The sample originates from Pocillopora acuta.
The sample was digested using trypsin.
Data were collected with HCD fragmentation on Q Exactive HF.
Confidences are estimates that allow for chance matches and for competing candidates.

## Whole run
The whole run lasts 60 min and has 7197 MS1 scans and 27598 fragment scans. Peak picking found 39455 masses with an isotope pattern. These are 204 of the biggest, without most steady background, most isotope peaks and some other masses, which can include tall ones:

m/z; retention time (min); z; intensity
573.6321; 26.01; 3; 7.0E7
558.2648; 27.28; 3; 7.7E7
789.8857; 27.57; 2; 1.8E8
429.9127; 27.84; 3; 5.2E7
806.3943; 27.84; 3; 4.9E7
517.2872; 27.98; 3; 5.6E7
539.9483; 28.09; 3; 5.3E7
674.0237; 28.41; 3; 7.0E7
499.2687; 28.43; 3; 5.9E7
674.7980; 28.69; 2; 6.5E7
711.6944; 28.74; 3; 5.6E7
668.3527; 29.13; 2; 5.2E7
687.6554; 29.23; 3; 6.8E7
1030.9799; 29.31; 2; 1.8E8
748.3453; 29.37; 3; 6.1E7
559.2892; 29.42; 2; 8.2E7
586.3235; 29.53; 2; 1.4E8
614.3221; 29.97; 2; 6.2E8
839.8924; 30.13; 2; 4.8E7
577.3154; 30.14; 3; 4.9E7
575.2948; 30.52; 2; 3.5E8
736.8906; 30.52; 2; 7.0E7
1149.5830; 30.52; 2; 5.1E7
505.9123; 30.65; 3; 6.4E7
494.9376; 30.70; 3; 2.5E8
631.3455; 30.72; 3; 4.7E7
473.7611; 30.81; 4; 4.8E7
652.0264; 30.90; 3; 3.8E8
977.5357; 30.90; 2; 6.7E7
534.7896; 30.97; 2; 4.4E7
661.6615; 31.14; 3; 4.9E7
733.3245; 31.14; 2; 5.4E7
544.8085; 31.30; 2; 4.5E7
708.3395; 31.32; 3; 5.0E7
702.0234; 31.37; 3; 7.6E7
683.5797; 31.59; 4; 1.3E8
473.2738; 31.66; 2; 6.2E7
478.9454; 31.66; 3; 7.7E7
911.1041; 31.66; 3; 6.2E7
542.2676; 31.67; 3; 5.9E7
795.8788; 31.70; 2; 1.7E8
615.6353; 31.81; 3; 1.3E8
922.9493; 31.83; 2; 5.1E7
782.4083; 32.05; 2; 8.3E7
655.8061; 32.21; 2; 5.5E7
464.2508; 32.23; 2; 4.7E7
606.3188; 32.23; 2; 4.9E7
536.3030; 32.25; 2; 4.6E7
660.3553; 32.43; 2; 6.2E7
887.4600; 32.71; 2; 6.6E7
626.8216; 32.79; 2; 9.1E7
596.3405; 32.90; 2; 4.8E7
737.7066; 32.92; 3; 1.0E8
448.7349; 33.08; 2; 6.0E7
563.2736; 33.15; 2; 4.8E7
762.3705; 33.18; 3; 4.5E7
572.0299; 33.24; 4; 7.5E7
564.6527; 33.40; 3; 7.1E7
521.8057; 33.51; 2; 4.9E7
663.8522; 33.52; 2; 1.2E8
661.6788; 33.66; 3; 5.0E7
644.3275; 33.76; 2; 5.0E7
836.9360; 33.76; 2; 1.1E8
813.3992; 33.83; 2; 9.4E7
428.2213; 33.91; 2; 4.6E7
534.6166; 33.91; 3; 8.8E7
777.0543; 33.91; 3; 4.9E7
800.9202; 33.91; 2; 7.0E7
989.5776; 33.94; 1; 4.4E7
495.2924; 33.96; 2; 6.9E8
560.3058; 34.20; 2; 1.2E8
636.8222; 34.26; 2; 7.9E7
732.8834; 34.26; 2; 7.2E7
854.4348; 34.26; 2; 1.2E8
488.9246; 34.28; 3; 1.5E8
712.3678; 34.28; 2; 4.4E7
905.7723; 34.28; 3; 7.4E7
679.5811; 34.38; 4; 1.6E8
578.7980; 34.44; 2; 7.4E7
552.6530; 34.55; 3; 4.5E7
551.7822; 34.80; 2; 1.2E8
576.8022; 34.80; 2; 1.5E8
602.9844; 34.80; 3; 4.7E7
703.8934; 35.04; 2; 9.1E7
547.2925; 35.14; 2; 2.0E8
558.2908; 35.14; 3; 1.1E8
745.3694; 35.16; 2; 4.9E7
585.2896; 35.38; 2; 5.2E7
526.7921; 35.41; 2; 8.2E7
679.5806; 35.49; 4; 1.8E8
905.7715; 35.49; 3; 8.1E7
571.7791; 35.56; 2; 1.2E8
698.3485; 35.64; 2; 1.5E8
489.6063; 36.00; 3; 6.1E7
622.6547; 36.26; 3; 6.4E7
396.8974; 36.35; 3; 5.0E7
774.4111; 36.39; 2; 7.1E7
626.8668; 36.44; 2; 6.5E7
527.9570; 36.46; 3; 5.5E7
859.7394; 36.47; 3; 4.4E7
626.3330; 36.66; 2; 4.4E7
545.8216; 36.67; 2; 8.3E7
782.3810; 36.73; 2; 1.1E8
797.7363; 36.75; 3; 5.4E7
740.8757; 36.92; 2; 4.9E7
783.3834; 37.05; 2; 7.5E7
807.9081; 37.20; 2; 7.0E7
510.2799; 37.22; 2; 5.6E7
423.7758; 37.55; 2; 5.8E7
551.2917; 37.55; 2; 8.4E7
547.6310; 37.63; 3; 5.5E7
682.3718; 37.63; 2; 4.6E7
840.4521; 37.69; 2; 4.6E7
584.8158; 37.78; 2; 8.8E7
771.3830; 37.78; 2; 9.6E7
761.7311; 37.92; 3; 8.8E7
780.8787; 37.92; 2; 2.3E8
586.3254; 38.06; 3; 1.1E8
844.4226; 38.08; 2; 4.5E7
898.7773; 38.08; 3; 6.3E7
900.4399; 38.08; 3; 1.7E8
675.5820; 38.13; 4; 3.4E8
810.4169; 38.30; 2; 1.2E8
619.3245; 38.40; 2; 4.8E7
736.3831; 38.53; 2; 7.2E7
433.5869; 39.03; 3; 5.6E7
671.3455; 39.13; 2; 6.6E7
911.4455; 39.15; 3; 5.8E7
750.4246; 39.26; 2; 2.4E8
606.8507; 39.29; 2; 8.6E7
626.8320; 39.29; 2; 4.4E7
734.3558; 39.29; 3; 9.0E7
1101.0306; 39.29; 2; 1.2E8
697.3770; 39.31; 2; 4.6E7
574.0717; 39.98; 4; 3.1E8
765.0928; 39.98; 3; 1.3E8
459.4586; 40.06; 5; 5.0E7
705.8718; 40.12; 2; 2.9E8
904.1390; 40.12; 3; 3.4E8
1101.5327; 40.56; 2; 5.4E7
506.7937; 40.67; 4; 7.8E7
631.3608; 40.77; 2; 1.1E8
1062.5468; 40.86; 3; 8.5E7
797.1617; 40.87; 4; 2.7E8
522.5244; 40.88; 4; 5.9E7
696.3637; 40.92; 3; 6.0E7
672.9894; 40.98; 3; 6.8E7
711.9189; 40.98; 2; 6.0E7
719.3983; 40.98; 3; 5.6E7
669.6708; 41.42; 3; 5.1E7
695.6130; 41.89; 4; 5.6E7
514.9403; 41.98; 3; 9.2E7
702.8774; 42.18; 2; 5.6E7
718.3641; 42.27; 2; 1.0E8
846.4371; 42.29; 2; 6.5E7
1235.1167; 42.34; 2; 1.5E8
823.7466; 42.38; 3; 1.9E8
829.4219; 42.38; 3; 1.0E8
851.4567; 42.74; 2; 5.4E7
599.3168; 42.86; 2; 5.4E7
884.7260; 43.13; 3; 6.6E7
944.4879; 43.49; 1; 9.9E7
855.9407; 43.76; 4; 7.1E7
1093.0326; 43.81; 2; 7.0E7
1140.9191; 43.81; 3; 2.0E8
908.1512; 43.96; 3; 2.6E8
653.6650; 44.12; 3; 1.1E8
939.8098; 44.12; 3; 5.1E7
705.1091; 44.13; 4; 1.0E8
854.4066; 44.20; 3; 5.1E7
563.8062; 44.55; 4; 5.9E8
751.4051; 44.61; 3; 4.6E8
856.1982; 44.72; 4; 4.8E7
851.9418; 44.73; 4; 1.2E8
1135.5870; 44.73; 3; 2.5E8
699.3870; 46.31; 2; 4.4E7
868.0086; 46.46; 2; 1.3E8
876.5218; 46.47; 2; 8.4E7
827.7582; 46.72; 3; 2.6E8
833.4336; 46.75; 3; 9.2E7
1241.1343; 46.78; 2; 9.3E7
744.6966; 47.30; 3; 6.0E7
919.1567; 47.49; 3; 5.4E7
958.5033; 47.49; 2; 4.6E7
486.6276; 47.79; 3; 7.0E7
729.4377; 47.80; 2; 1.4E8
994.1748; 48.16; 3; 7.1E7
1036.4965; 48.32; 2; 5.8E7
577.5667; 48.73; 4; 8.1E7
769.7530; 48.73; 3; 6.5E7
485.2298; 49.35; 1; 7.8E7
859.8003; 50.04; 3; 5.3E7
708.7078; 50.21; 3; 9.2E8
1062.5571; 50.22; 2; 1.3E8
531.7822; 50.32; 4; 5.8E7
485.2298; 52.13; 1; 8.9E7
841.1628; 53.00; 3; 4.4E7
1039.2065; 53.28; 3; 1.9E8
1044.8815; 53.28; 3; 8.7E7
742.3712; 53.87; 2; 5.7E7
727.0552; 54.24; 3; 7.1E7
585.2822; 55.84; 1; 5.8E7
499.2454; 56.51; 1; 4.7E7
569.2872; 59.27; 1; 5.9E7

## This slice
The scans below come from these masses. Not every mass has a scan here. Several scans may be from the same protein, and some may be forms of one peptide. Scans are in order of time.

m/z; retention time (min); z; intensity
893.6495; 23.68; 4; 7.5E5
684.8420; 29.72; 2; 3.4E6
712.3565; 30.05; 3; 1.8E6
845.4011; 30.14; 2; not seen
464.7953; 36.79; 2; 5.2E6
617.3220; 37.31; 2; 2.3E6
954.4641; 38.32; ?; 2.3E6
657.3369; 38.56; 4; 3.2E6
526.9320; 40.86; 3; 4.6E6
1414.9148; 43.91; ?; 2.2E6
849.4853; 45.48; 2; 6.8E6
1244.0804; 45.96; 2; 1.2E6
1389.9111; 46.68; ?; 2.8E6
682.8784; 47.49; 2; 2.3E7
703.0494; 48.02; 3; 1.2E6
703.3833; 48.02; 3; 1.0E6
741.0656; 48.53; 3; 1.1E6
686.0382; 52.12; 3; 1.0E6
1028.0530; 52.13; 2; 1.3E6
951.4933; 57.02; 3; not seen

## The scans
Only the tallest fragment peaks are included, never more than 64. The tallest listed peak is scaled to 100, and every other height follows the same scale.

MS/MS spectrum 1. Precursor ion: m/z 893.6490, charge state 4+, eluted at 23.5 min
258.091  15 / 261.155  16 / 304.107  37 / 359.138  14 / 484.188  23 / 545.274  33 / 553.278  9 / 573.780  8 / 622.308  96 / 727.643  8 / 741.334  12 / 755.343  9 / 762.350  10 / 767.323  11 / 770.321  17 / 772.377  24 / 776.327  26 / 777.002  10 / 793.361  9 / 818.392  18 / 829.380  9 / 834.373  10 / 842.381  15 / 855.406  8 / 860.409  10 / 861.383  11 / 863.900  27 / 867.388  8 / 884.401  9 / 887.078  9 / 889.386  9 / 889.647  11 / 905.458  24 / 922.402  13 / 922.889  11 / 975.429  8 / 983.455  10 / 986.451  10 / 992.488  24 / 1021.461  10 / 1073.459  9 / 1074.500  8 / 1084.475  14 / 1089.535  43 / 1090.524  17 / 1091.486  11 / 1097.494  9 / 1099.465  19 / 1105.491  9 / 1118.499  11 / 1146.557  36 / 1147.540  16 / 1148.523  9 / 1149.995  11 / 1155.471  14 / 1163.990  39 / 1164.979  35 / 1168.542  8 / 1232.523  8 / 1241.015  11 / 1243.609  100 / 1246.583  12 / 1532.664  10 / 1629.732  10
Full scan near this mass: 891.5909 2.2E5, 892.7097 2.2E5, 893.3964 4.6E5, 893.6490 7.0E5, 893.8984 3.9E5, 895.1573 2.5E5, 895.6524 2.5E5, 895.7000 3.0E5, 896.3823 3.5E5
Best candidate: C(+57.02)PTGSIRPPANDKEC(+57.02)C(+57.02)PPC(+57.02)EPGPSSGNC(+57.02)LLNK at M+2
Conf.: 90%
Alternatives: none
Protein: CTCK domain-containing protein (pdam_00025149, A0A3M6T8M8, Pocillopora damicornis)
Identified fragments:
  261.16 y2
  905.46 y8
  992.49 y9
  1089.54 y10
  545.27 y10++
  1146.56 y11
  573.78 y11++
  1243.61 y12
  622.31 y12++
  1629.73 y15
  863.90 y16++
  258.09 b2
  359.14 b3
  772.38 b7
  842.38 b15++
  922.40 b16++
  1099.47 b19++
  1163.99 b20++
  776.33 b20+++
  1241.02 b22++
  755.34 b7-NH3
  1155.47 b20-NH3++
  1232.52 b22-NH3++
  484.19 int. PPC(+57.02)E

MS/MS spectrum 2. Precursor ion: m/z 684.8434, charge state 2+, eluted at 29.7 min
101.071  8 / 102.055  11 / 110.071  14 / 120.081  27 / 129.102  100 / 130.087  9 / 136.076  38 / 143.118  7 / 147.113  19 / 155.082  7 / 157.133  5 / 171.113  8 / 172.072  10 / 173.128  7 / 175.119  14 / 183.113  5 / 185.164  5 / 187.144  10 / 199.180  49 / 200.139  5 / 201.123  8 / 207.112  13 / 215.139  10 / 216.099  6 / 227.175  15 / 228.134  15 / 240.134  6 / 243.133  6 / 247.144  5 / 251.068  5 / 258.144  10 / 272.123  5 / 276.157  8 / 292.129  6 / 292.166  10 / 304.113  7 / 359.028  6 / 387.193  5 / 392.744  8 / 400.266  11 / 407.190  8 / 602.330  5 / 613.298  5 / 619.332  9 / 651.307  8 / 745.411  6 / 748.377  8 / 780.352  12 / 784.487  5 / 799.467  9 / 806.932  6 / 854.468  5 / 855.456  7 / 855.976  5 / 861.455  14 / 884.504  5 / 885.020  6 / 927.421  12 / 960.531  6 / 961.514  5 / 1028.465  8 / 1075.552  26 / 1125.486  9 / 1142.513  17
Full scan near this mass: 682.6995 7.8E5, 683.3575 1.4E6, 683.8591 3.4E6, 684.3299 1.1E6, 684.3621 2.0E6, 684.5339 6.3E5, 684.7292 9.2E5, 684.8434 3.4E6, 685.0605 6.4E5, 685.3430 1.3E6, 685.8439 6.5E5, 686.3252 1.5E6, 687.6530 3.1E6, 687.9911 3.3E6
Best candidate: LINTFENNFEK
Conf.: 99%
Alternatives: none
Protein: Uncharacterized protein (PMEA_00034785, A0AAU9W7U9, Pocillopora meandrina)
Identified fragments:
  147.11 y1
  276.16 y2
  651.31 y5
  780.35 y6
  927.42 y7
  1028.47 y8
  1142.51 y9
  227.18 b2
  129.10 y1-H2O
  130.09 y1-NH3
  258.14 y2-H2O
  1125.49 y9-NH3
  199.18 a2
  102.06 imm(E)
  120.08 imm(F)

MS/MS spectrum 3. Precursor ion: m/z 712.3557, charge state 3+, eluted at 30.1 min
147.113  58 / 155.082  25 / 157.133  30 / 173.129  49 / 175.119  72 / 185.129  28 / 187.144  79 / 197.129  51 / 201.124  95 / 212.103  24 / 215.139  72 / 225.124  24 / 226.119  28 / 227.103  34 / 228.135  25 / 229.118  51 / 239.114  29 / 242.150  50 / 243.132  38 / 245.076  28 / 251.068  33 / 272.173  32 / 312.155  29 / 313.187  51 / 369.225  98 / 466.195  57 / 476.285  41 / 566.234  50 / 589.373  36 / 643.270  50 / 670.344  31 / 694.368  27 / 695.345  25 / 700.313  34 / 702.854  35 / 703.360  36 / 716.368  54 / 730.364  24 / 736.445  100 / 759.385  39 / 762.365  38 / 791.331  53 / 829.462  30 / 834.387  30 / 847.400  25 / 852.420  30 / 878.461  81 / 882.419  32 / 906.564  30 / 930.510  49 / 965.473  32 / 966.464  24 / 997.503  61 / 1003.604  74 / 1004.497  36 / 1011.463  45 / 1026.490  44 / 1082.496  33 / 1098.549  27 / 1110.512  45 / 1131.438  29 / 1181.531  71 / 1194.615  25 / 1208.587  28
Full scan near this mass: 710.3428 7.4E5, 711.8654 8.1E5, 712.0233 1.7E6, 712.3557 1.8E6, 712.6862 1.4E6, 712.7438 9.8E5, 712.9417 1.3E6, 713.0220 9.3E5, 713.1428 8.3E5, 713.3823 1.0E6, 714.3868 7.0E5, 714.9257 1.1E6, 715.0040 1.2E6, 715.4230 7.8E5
Best candidate: GGVDHPHVGC(+57.02)DPGIFITTVR at M+1
Conf.: 90%
Alternatives: none
Protein: PDZ domain-containing protein (pdam_00002925, A0A3M6U8J8, Pocillopora damicornis)
Identified fragments:
  175.12 y1
  476.29 y4
  589.37 y5
  736.45 y6
  1003.60 y9
  466.20 b5
  700.31 b7
  566.23 b11++
  643.27 b13++

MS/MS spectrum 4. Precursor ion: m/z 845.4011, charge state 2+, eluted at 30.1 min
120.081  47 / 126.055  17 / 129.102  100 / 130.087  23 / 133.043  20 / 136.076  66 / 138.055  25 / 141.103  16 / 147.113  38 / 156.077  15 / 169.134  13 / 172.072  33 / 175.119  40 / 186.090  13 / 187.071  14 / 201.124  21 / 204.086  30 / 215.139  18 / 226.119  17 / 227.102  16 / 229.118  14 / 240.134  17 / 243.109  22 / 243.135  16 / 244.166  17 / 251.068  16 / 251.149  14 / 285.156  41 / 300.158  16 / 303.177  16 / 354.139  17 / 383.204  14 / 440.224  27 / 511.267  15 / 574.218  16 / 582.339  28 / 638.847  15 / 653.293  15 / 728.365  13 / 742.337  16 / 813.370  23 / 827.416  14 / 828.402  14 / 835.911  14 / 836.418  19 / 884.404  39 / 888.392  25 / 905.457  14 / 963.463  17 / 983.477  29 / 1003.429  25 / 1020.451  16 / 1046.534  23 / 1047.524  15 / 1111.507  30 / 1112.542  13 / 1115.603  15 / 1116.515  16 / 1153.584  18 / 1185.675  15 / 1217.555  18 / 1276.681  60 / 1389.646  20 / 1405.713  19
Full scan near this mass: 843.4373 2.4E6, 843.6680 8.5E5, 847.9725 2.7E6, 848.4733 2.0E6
Best candidate: LWTATLDC(+57.02)PNNEVR at M+1
Conf.: 90%
Alternatives: none
Protein: CTCK domain-containing protein (pdam_00025149, A0A3M6T8M8, Pocillopora damicornis)
Identified fragments:
  175.12 y1
  728.37 y6
  888.39 y7
  1003.43 y8
  1116.52 y9
  1217.56 y10
  1389.65 y12
  383.20 b3-H2O
  835.91 parent-H2O++
  133.04 imm(C(cam))
  836.42 parent-H2O++ isotope

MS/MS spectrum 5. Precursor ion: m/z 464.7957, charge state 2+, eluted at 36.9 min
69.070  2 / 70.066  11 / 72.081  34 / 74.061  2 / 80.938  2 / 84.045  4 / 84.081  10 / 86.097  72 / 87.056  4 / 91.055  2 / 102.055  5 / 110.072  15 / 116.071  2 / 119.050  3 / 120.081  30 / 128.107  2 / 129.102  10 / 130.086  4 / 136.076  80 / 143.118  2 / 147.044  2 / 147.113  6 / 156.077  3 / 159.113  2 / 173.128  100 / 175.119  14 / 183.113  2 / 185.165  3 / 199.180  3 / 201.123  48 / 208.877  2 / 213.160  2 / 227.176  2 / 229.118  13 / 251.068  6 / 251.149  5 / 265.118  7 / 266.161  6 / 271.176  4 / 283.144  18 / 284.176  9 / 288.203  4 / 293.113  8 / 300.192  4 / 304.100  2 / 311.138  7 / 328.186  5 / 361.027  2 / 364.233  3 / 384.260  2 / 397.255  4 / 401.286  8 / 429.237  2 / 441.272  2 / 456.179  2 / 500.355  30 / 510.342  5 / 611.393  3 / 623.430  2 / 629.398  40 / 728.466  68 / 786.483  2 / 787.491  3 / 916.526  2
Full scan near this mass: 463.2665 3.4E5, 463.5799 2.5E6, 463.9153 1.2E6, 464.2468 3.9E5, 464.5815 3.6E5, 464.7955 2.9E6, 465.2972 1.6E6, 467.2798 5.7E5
Best candidate: SIVEVILR
Conf.: 99%
Alternatives: none
Protein: Uncharacterized protein (PMEA_00034785, A0AAU9W7U9, Pocillopora meandrina)
Identified fragments:
  175.12 y1
  288.20 y2
  401.29 y3
  500.36 y4
  629.40 y5
  728.47 y6
  201.12 b2
  300.19 b3
  429.24 b4
  271.18 y2-NH3
  384.26 y3-NH3
  611.39 y5-H2O
  183.11 b2-H2O
  173.13 a2
  185.17 int. IV-CO
  199.18 int. IL-CO
  213.16 int. IV
  227.18 int. IL
  229.12 int. VE
  328.19 int. VEV
  441.27 int. IVEV
  72.08 imm(V)
  84.05 imm(E-H2O)
  86.10 imm(L/I)
  102.06 imm(E)

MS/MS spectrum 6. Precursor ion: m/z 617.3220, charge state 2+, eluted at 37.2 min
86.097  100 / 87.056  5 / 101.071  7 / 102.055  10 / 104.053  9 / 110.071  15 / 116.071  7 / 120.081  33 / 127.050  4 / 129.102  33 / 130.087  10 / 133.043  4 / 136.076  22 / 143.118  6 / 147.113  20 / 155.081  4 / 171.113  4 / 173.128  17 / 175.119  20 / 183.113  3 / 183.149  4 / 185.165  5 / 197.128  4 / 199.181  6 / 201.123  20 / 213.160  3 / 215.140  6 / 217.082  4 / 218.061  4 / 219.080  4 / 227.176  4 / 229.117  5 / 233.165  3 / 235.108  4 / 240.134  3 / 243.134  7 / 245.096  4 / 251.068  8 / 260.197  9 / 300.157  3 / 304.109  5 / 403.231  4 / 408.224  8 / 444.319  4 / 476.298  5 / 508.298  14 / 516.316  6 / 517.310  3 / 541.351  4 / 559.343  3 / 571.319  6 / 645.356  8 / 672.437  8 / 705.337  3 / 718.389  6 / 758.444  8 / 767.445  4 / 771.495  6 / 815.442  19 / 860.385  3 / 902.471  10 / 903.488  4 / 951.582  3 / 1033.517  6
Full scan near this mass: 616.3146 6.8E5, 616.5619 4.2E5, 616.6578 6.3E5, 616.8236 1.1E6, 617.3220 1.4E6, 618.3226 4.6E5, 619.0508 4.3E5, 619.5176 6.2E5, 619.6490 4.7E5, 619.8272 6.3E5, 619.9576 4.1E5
Best candidate: SLMSPFGPIER
Conf.: 90%
Alternatives: none
Protein: RRM domain-containing protein (pdam_00002277, A0A3M6TF88, Pocillopora damicornis)
Identified fragments:
  175.12 y1
  571.32 y5
  718.39 y6
  815.44 y7
  408.22 y7++
  902.47 y8
  1033.52 y9
  201.12 b2
  183.11 b2-H2O
  173.13 a2
  155.08 int. GP
  215.14 int. IE-CO
  219.08 int. MS
  243.13 int. IE
  86.10 imm(L/I)
  102.06 imm(E)
  104.05 imm(M)
  120.08 imm(F)

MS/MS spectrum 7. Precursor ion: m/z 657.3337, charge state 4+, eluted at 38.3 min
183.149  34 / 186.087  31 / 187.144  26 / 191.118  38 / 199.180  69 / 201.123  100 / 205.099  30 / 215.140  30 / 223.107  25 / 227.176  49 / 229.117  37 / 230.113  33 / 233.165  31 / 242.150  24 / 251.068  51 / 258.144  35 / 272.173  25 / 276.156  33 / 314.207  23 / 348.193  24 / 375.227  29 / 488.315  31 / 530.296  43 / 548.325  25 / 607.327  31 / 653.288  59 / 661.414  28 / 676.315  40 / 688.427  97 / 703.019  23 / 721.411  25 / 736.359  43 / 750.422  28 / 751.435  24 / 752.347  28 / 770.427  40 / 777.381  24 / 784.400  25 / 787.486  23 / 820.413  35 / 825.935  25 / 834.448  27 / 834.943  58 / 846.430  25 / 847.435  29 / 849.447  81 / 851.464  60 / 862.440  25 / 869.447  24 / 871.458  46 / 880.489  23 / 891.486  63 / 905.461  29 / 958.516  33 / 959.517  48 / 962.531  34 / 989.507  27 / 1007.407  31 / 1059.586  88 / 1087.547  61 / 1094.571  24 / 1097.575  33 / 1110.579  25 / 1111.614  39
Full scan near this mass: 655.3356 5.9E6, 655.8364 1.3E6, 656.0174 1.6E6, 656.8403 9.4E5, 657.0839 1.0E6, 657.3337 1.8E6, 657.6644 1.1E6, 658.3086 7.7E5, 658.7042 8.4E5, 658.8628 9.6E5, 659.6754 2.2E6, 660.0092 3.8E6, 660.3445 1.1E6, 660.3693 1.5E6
Best candidate: VTHDEAVNEFHKAEETVSLLVEK at M+2
Conf.: 45%
Alternatives: VTHDEAVN(+0.98)EFHKAEETVSLLVEK at M+1 45%
Either deamidation, or the instrument picked a heavier isotope.
Protein: PDZ domain-containing protein (pdam_00002925, A0A3M6U8J8, Pocillopora damicornis)
Identified fragments (top candidate):
  276.16 y2
  375.23 y3
  488.32 y4
  688.43 y6
  787.49 y7
  201.12 b2
  653.29 b6
  752.35 b7
  258.14 y2-H2O
  871.46 y15-NH3++
  314.21 int. SLL

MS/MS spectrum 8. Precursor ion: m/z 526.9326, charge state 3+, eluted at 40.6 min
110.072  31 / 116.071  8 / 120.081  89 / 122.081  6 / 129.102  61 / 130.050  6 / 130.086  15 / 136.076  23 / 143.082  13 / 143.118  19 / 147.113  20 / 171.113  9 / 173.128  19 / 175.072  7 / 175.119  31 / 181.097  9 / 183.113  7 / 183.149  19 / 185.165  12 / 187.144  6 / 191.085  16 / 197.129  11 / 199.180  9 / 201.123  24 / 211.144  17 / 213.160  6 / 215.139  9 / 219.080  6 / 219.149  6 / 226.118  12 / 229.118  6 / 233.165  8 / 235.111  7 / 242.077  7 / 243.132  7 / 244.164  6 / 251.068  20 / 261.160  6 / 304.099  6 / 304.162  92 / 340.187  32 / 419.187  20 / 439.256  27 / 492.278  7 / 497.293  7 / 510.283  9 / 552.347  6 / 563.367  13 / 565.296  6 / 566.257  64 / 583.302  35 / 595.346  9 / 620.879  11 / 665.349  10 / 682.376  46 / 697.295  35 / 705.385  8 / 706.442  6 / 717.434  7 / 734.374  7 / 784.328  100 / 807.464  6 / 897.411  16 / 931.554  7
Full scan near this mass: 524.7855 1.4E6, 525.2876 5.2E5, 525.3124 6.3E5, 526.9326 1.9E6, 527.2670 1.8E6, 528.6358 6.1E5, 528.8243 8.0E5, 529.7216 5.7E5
Best candidate: DKPLEVLSMFDER
Conf.: 99%
Alternatives: none
Protein: Uncharacterized protein (PMEA_00004039, A0AAU9WDZ7, Pocillopora meandrina)
Identified fragments:
  175.12 y1
  304.16 y2
  419.19 y3
  566.26 y4
  697.30 y5
  784.33 y6
  897.41 y7
  583.30 b5
  682.38 b6
  226.12 b2-H2O
  565.30 b5-H2O
  665.35 b6-NH3
  173.13 int. LS-CO
  183.11 int. LS-H2O
  183.15 int. PL-CO
  185.17 int. VL-CO
  191.09 int. SM-CO
  201.12 int. LS
  211.14 int. PL
  213.16 int. VL
  215.14 int. LE-CO
  219.08 int. SM
  229.12 int. EV
  243.13 int. LE
  340.19 int. PLE
  439.26 int. PLEV
  120.08 imm(F)

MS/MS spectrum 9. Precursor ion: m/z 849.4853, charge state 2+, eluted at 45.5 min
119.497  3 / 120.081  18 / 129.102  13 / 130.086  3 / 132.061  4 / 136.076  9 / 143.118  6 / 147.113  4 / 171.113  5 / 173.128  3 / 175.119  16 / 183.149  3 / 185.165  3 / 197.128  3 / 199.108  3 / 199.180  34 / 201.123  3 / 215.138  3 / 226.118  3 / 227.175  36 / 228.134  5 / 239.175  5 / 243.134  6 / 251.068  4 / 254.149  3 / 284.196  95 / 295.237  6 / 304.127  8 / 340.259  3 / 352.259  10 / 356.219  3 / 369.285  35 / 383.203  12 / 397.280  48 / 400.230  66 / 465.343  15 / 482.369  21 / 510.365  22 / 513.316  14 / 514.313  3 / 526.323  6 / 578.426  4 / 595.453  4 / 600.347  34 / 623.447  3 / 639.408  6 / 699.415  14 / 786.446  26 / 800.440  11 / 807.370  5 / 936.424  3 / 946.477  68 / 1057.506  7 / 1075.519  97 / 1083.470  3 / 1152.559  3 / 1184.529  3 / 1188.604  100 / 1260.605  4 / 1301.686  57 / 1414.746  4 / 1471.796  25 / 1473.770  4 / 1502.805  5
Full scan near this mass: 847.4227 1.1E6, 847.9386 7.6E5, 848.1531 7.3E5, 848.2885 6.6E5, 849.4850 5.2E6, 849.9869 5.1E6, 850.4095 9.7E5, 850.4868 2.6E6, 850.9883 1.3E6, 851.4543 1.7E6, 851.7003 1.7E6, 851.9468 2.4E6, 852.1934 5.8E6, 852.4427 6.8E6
Best candidate: LLGLLLEC(+57.02)SVSLPQR
Conf.: 99%
Alternatives: none
Protein: Uncharacterized protein (pdam_00009256, A0A3M6UA13, Pocillopora damicornis)
Identified fragments:
  175.12 y1
  400.23 y3
  513.32 y4
  600.35 y5
  699.42 y6
  786.45 y7
  946.48 y8
  1075.52 y9
  1188.60 y10
  1301.69 y11
  1471.80 y13
  227.18 b2
  284.20 b3
  397.28 b4
  510.37 b5
  623.45 b6
  383.20 y3-NH3
  1057.51 y9-H2O
  199.18 a2
  369.29 a4
  482.37 a5
  595.45 a6
  143.12 int. LG-CO
  171.11 int. LG
  173.13 int. SL-CO
  201.12 int. SL
  215.14 int. LE-CO
  226.12 int. PQ
  243.13 int. LE
  340.26 int. LLL
  356.22 int. LLE

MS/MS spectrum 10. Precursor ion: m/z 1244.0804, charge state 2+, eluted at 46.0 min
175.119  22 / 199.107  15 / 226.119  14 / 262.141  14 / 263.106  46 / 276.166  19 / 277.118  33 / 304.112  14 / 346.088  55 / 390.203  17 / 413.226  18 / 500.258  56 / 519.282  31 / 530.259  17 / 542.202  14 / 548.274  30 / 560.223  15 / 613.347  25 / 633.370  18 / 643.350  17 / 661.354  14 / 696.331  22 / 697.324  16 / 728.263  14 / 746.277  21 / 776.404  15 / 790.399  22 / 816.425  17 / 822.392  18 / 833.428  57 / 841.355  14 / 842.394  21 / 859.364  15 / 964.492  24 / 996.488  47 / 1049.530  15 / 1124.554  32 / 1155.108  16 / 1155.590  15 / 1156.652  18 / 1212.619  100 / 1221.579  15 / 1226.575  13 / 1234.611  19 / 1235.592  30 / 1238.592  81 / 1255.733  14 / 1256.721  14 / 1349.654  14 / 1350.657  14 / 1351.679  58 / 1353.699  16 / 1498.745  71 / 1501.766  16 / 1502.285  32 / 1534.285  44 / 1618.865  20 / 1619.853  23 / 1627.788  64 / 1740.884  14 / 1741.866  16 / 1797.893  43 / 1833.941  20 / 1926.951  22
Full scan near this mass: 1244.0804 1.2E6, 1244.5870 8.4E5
Best candidate: none found

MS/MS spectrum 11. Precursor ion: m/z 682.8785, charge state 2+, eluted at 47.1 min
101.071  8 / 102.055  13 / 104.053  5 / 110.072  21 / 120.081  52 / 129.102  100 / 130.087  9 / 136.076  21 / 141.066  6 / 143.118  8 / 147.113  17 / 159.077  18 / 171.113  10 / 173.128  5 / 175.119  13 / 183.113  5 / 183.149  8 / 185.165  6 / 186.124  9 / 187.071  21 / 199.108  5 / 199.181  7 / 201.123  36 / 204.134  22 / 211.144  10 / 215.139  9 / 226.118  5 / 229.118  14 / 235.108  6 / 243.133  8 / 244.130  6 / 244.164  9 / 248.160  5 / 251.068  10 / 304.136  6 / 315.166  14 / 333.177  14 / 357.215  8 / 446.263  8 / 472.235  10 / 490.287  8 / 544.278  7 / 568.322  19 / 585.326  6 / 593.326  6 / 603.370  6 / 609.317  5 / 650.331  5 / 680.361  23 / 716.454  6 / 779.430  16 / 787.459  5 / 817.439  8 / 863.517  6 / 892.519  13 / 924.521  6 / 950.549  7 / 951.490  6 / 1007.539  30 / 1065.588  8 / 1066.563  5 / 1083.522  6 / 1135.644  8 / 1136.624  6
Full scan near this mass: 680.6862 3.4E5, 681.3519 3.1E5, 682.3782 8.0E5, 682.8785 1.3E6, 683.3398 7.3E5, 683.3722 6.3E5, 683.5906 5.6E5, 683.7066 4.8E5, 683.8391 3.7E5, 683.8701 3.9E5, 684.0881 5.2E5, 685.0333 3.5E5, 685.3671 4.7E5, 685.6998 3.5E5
Best candidate: DIKDLVSFIEGK at M+1
Conf.: 90%
Alternatives: none
Protein: protein disulfide-isomerase (pdam_00007731, A0A3M6V013, Pocillopora damicornis)
Identified fragments:
  147.11 y1
  204.13 y2
  333.18 y3
  446.26 y4
  593.33 y5
  680.36 y6
  779.43 y7
  892.52 y8
  1007.54 y9
  1135.64 y10
  568.32 y10++
  229.12 b2
  357.22 b3
  472.24 b4
  585.33 b5
  609.32 b11++
  129.10 y1-H2O
  130.09 y1-NH3
  186.12 y2-H2O
  315.17 y3-H2O
  201.12 a2
  159.08 int. EG-CO
  187.07 int. EG
  215.14 int. IE-CO
  235.11 int. SF
  243.13 int. IE
  244.13 int. KD
  102.06 imm(E)
  120.08 imm(F)

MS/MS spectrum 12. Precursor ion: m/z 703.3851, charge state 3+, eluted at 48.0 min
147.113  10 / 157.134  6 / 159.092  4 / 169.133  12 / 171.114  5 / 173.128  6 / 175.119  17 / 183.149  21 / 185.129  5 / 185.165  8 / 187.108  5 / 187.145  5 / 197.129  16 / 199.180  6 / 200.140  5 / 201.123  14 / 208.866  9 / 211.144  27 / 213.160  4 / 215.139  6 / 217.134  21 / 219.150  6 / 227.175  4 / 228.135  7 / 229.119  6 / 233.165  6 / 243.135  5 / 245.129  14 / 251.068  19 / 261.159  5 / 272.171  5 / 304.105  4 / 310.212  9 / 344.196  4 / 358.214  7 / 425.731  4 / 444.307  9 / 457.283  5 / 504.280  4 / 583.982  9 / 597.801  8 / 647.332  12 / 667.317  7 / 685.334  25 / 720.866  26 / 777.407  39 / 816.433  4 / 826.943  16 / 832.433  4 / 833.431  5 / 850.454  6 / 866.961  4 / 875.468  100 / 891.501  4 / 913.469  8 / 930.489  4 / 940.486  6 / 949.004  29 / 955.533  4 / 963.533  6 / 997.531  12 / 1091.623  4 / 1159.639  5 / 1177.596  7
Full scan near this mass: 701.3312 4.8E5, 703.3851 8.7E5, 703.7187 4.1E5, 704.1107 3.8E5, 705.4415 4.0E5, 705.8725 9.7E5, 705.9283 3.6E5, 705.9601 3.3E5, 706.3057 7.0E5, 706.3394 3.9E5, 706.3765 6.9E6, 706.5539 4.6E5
Best candidate: LPFPVLFVSAGEGYADLRR at M+1
Conf.: 99%
Alternatives: none
Protein: DH domain-containing protein (pdam_00011880, A0A3M6V085, Pocillopora damicornis)
Identified fragments:
  175.12 y1
  444.31 y3
  850.45 y7
  425.73 y7++
  597.80 y11++
  647.33 y12++
  720.87 y13++
  777.41 y14++
  826.94 y15++
  875.47 y16++
  583.98 y16+++
  949.00 y17++
  997.53 y18++
  211.14 b2
  358.21 b3
  833.43 y7-NH3
  866.96 y16-NH3++
  940.49 y17-NH3++
  183.15 a2
  169.13 int. PV-CO
  185.17 int. VL-CO
  187.11 int. VS
  197.13 int. PV
  201.12 int. DL-CO
  213.16 int. VL
  217.13 int. PF-CO
  229.12 int. DL
  233.17 int. LF-CO
  245.13 int. PF
  261.16 int. LF
  310.21 int. PVL
  344.20 int. FPV
  457.28 int. FPVL

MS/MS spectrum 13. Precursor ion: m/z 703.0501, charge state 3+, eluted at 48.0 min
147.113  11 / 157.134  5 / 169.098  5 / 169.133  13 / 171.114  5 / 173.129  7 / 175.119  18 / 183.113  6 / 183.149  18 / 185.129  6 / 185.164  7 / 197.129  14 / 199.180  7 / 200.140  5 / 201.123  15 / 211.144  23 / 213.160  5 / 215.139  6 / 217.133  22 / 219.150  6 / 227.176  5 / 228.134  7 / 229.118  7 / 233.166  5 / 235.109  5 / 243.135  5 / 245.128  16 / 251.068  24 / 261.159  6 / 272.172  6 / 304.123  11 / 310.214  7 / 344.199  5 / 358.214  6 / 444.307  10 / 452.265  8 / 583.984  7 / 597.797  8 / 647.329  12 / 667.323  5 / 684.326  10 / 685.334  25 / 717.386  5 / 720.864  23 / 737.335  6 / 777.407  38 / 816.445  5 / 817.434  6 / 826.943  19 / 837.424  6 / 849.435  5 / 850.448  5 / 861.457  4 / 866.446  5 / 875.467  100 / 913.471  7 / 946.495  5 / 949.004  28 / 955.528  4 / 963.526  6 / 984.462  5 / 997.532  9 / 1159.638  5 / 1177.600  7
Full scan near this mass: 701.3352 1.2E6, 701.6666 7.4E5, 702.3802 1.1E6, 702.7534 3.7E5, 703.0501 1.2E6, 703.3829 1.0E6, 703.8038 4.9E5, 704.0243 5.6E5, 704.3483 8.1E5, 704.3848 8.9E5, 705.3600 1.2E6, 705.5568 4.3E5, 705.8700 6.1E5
Best candidate: LPFPVLFVSAGEGYADLRR
Conf.: 99%
Alternatives: none
Protein: DH domain-containing protein (pdam_00011880, A0A3M6V085, Pocillopora damicornis)
Identified fragments:
  175.12 y1
  444.31 y3
  850.45 y7
  597.80 y11++
  647.33 y12++
  720.86 y13++
  777.41 y14++
  826.94 y15++
  875.47 y16++
  583.98 y16+++
  949.00 y17++
  997.53 y18++
  211.14 b2
  358.21 b3
  183.15 a2
  169.13 int. PV-CO
  185.16 int. VL-CO
  197.13 int. PV
  201.12 int. DL-CO
  213.16 int. VL
  217.13 int. PF-CO
  229.12 int. DL
  233.17 int. LF-CO
  235.11 int. YA
  245.13 int. PF
  261.16 int. LF
  310.21 int. PVL
  344.20 int. FPV

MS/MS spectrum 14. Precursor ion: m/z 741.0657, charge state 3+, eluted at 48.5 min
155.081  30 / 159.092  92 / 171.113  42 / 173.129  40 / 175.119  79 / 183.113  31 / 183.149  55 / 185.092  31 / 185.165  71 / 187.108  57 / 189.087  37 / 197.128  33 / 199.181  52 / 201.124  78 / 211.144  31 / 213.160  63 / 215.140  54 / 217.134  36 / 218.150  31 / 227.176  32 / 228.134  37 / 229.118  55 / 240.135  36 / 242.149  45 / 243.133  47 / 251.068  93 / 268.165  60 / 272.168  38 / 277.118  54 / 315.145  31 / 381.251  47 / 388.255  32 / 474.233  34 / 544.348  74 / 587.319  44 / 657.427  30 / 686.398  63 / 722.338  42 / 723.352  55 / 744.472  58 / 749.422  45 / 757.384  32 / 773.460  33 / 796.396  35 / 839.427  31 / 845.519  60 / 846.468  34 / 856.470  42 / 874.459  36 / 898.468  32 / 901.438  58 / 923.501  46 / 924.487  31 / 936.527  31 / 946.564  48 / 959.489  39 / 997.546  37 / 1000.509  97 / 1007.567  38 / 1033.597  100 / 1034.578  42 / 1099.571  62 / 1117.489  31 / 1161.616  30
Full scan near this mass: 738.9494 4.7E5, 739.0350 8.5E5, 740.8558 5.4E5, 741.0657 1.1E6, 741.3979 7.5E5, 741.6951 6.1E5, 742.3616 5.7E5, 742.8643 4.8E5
Best candidate: TSPFTQLVWQSTTSIGVGIAK
Conf.: 99%
Alternatives: none
Protein: Uncharacterized protein (PMEA_00034785, A0AAU9W7U9, Pocillopora meandrina)
Identified fragments:
  218.15 y2
  388.26 y4
  544.35 y6
  657.43 y7
  744.47 y8
  845.52 y9
  946.56 y10
  1033.60 y11
  189.09 b2
  874.46 b8
  201.12 y2-NH3
  757.38 b7-H2O
  856.47 b8-H2O
  846.47 a8
  242.15 int. GIA
  474.23 int. PFTQ
  587.32 int. PFTQL
  159.09 imm(W)

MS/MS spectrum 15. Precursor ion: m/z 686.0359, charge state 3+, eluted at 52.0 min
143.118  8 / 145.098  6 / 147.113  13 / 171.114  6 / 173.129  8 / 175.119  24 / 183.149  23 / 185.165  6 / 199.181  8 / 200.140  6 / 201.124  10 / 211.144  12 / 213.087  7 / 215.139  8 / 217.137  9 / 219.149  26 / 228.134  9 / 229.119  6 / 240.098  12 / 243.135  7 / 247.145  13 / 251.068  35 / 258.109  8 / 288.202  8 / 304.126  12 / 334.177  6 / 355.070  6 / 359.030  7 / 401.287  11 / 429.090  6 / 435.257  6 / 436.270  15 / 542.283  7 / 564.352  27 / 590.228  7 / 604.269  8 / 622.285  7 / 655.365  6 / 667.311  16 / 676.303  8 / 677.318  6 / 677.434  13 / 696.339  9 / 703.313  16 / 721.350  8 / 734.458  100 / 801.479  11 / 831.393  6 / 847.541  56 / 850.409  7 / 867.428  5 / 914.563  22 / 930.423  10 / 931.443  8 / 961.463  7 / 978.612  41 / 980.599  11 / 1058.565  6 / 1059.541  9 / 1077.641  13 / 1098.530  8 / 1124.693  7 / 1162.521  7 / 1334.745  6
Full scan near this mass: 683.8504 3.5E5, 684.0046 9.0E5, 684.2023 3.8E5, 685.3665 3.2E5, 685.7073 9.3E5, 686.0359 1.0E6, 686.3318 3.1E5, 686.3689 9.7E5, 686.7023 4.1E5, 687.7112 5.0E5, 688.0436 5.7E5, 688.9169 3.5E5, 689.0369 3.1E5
Best candidate: VFSSGSGVEQVMLGLYIIR at M+1
Conf.: 99%
Alternatives: none
Protein: U6 snRNA-associated Sm-like protein LSm8 (LSM8, A0A3M6UVH5, Pocillopora damicornis)
Identified fragments:
  175.12 y1
  288.20 y2
  401.29 y3
  564.35 y4
  677.43 y5
  734.46 y6
  847.54 y7
  1077.64 y9
  1334.75 y11
  247.15 b2
  334.18 b3
  622.29 b7
  721.35 b8
  604.27 b7-H2O
  219.15 a2
  143.12 int. LG-CO
  171.11 int. LG
  200.14 int. QV-CO
  201.12 int. VE-CO
  228.13 int. QV
  229.12 int. VE
  240.10 int. EQ-H2O
  258.11 int. EQ

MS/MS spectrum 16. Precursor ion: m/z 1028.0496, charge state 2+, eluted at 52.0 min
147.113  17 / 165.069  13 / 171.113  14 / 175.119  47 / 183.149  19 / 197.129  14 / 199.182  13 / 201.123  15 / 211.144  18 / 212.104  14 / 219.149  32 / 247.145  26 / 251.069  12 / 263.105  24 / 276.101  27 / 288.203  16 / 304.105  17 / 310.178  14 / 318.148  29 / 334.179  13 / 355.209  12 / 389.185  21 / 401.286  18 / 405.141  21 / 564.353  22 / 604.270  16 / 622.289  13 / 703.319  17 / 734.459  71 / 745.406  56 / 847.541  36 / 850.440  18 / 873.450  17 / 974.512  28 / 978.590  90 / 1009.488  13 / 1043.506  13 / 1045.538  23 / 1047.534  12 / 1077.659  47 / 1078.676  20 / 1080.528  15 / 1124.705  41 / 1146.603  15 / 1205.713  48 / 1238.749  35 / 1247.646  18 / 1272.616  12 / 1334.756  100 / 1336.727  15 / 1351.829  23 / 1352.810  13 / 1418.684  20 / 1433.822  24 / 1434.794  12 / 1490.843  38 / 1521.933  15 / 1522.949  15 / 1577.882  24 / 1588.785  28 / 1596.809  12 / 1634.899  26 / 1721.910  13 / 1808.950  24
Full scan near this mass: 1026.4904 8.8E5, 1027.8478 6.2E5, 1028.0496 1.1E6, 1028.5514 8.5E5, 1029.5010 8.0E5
Best candidate: VFSSGSGVEQVMLGLYIIR
Conf.: 99%
Alternatives: none
Protein: U6 snRNA-associated Sm-like protein LSm8 (LSM8, A0A3M6UVH5, Pocillopora damicornis)
Identified fragments:
  175.12 y1
  288.20 y2
  401.29 y3
  564.35 y4
  734.46 y6
  847.54 y7
  978.59 y8
  1077.66 y9
  1205.71 y10
  1334.76 y11
  1433.82 y12
  1490.84 y13
  1577.88 y14
  1634.90 y15
  1721.91 y16
  1808.95 y17
  247.15 b2
  334.18 b3
  622.29 b7
  604.27 b7-H2O
  219.15 a2
  171.11 int. LG

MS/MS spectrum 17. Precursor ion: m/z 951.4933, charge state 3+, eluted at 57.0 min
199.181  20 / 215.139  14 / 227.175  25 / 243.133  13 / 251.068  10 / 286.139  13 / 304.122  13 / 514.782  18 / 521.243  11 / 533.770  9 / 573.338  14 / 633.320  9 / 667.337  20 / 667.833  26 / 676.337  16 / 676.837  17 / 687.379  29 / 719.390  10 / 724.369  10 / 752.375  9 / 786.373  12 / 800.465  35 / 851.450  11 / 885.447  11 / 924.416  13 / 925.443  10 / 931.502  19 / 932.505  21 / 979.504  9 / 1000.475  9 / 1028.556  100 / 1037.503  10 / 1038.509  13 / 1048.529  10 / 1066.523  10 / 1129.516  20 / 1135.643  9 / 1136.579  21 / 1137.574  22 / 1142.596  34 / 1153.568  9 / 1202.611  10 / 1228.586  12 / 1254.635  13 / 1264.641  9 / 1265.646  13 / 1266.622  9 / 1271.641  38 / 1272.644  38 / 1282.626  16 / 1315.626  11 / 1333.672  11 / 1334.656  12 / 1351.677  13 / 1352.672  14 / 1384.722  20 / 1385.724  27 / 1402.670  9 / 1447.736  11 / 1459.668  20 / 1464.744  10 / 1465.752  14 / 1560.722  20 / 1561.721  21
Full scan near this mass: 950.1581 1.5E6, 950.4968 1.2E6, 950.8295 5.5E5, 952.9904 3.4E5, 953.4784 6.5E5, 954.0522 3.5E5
Best candidate: unassigned

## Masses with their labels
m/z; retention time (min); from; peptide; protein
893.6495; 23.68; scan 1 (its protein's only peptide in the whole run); C(+57.02)PTGSIRPPANDKEC(+57.02)C(+57.02)PPC(+57.02)EPGPSSGNC(+57.02)LLNK at M+2; CTCK domain-containing protein (A0A3M6T8M8) (rests on one peptide)
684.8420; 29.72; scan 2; LINTFENNFEK; Uncharacterized protein (A0AAU9W7U9)
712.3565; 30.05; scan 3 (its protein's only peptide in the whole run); GGVDHPHVGC(+57.02)DPGIFITTVR at M+1; PDZ domain-containing protein (A0A3M6U8J8) (rests on one peptide)
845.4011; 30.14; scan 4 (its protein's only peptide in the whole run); LWTATLDC(+57.02)PNNEVR at M+1; CTCK domain-containing protein (A0A3M6T8M8) (rests on one peptide)
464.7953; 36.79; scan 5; SIVEVILR; Uncharacterized protein (A0AAU9W7U9)
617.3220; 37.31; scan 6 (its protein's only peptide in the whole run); SLMSPFGPIER; RRM domain-containing protein (A0A3M6TF88) (rests on one peptide)
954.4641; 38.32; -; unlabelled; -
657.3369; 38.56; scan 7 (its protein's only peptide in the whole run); VTHDEAVNEFHKAEETVSLLVEK at M+2 (uncertain); PDZ domain-containing protein (A0A3M6U8J8) (rests on one peptide)
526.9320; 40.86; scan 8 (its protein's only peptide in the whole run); DKPLEVLSMFDER; Uncharacterized protein (A0AAU9WDZ7) (rests on one peptide)
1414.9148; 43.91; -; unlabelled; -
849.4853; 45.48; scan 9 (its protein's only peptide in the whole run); LLGLLLEC(+57.02)SVSLPQR; Uncharacterized protein (A0A3M6UA13) (rests on one peptide)
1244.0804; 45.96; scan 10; unlabelled; -
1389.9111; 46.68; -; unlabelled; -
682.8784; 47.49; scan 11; DIKDLVSFIEGK at M+1; protein disulfide-isomerase (A0A3M6V013)
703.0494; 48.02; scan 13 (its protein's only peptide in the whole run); LPFPVLFVSAGEGYADLRR; DH domain-containing protein (A0A3M6V085) (rests on one peptide)
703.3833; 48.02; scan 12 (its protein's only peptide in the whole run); LPFPVLFVSAGEGYADLRR at M+1; DH domain-containing protein (A0A3M6V085) (rests on one peptide)
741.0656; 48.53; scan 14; TSPFTQLVWQSTTSIGVGIAK; Uncharacterized protein (A0AAU9W7U9)
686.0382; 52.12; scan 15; VFSSGSGVEQVMLGLYIIR at M+1; LSM8
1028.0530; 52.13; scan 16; VFSSGSGVEQVMLGLYIIR; LSM8
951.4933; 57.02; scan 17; unlabelled; -

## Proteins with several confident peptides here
- Scans 1 and 4: 2 peptides of CTCK domain-containing protein (pdam_00025149, A0A3M6T8M8, Pocillopora damicornis). These scans cover residues 184-197 and 272-303 of its 419 residues.
- Scans 2, 5 and 14: 3 peptides of Uncharacterized protein (PMEA_00034785, A0AAU9W7U9, Pocillopora meandrina). These scans cover residues 43-53, 696-716 and 978-985 of its 1128 residues.
- Scans 3 and 7: 2 peptides of PDZ domain-containing protein (pdam_00002925, A0A3M6U8J8, Pocillopora damicornis). These scans cover residues 362-381 and 409-431 of its 505 residues.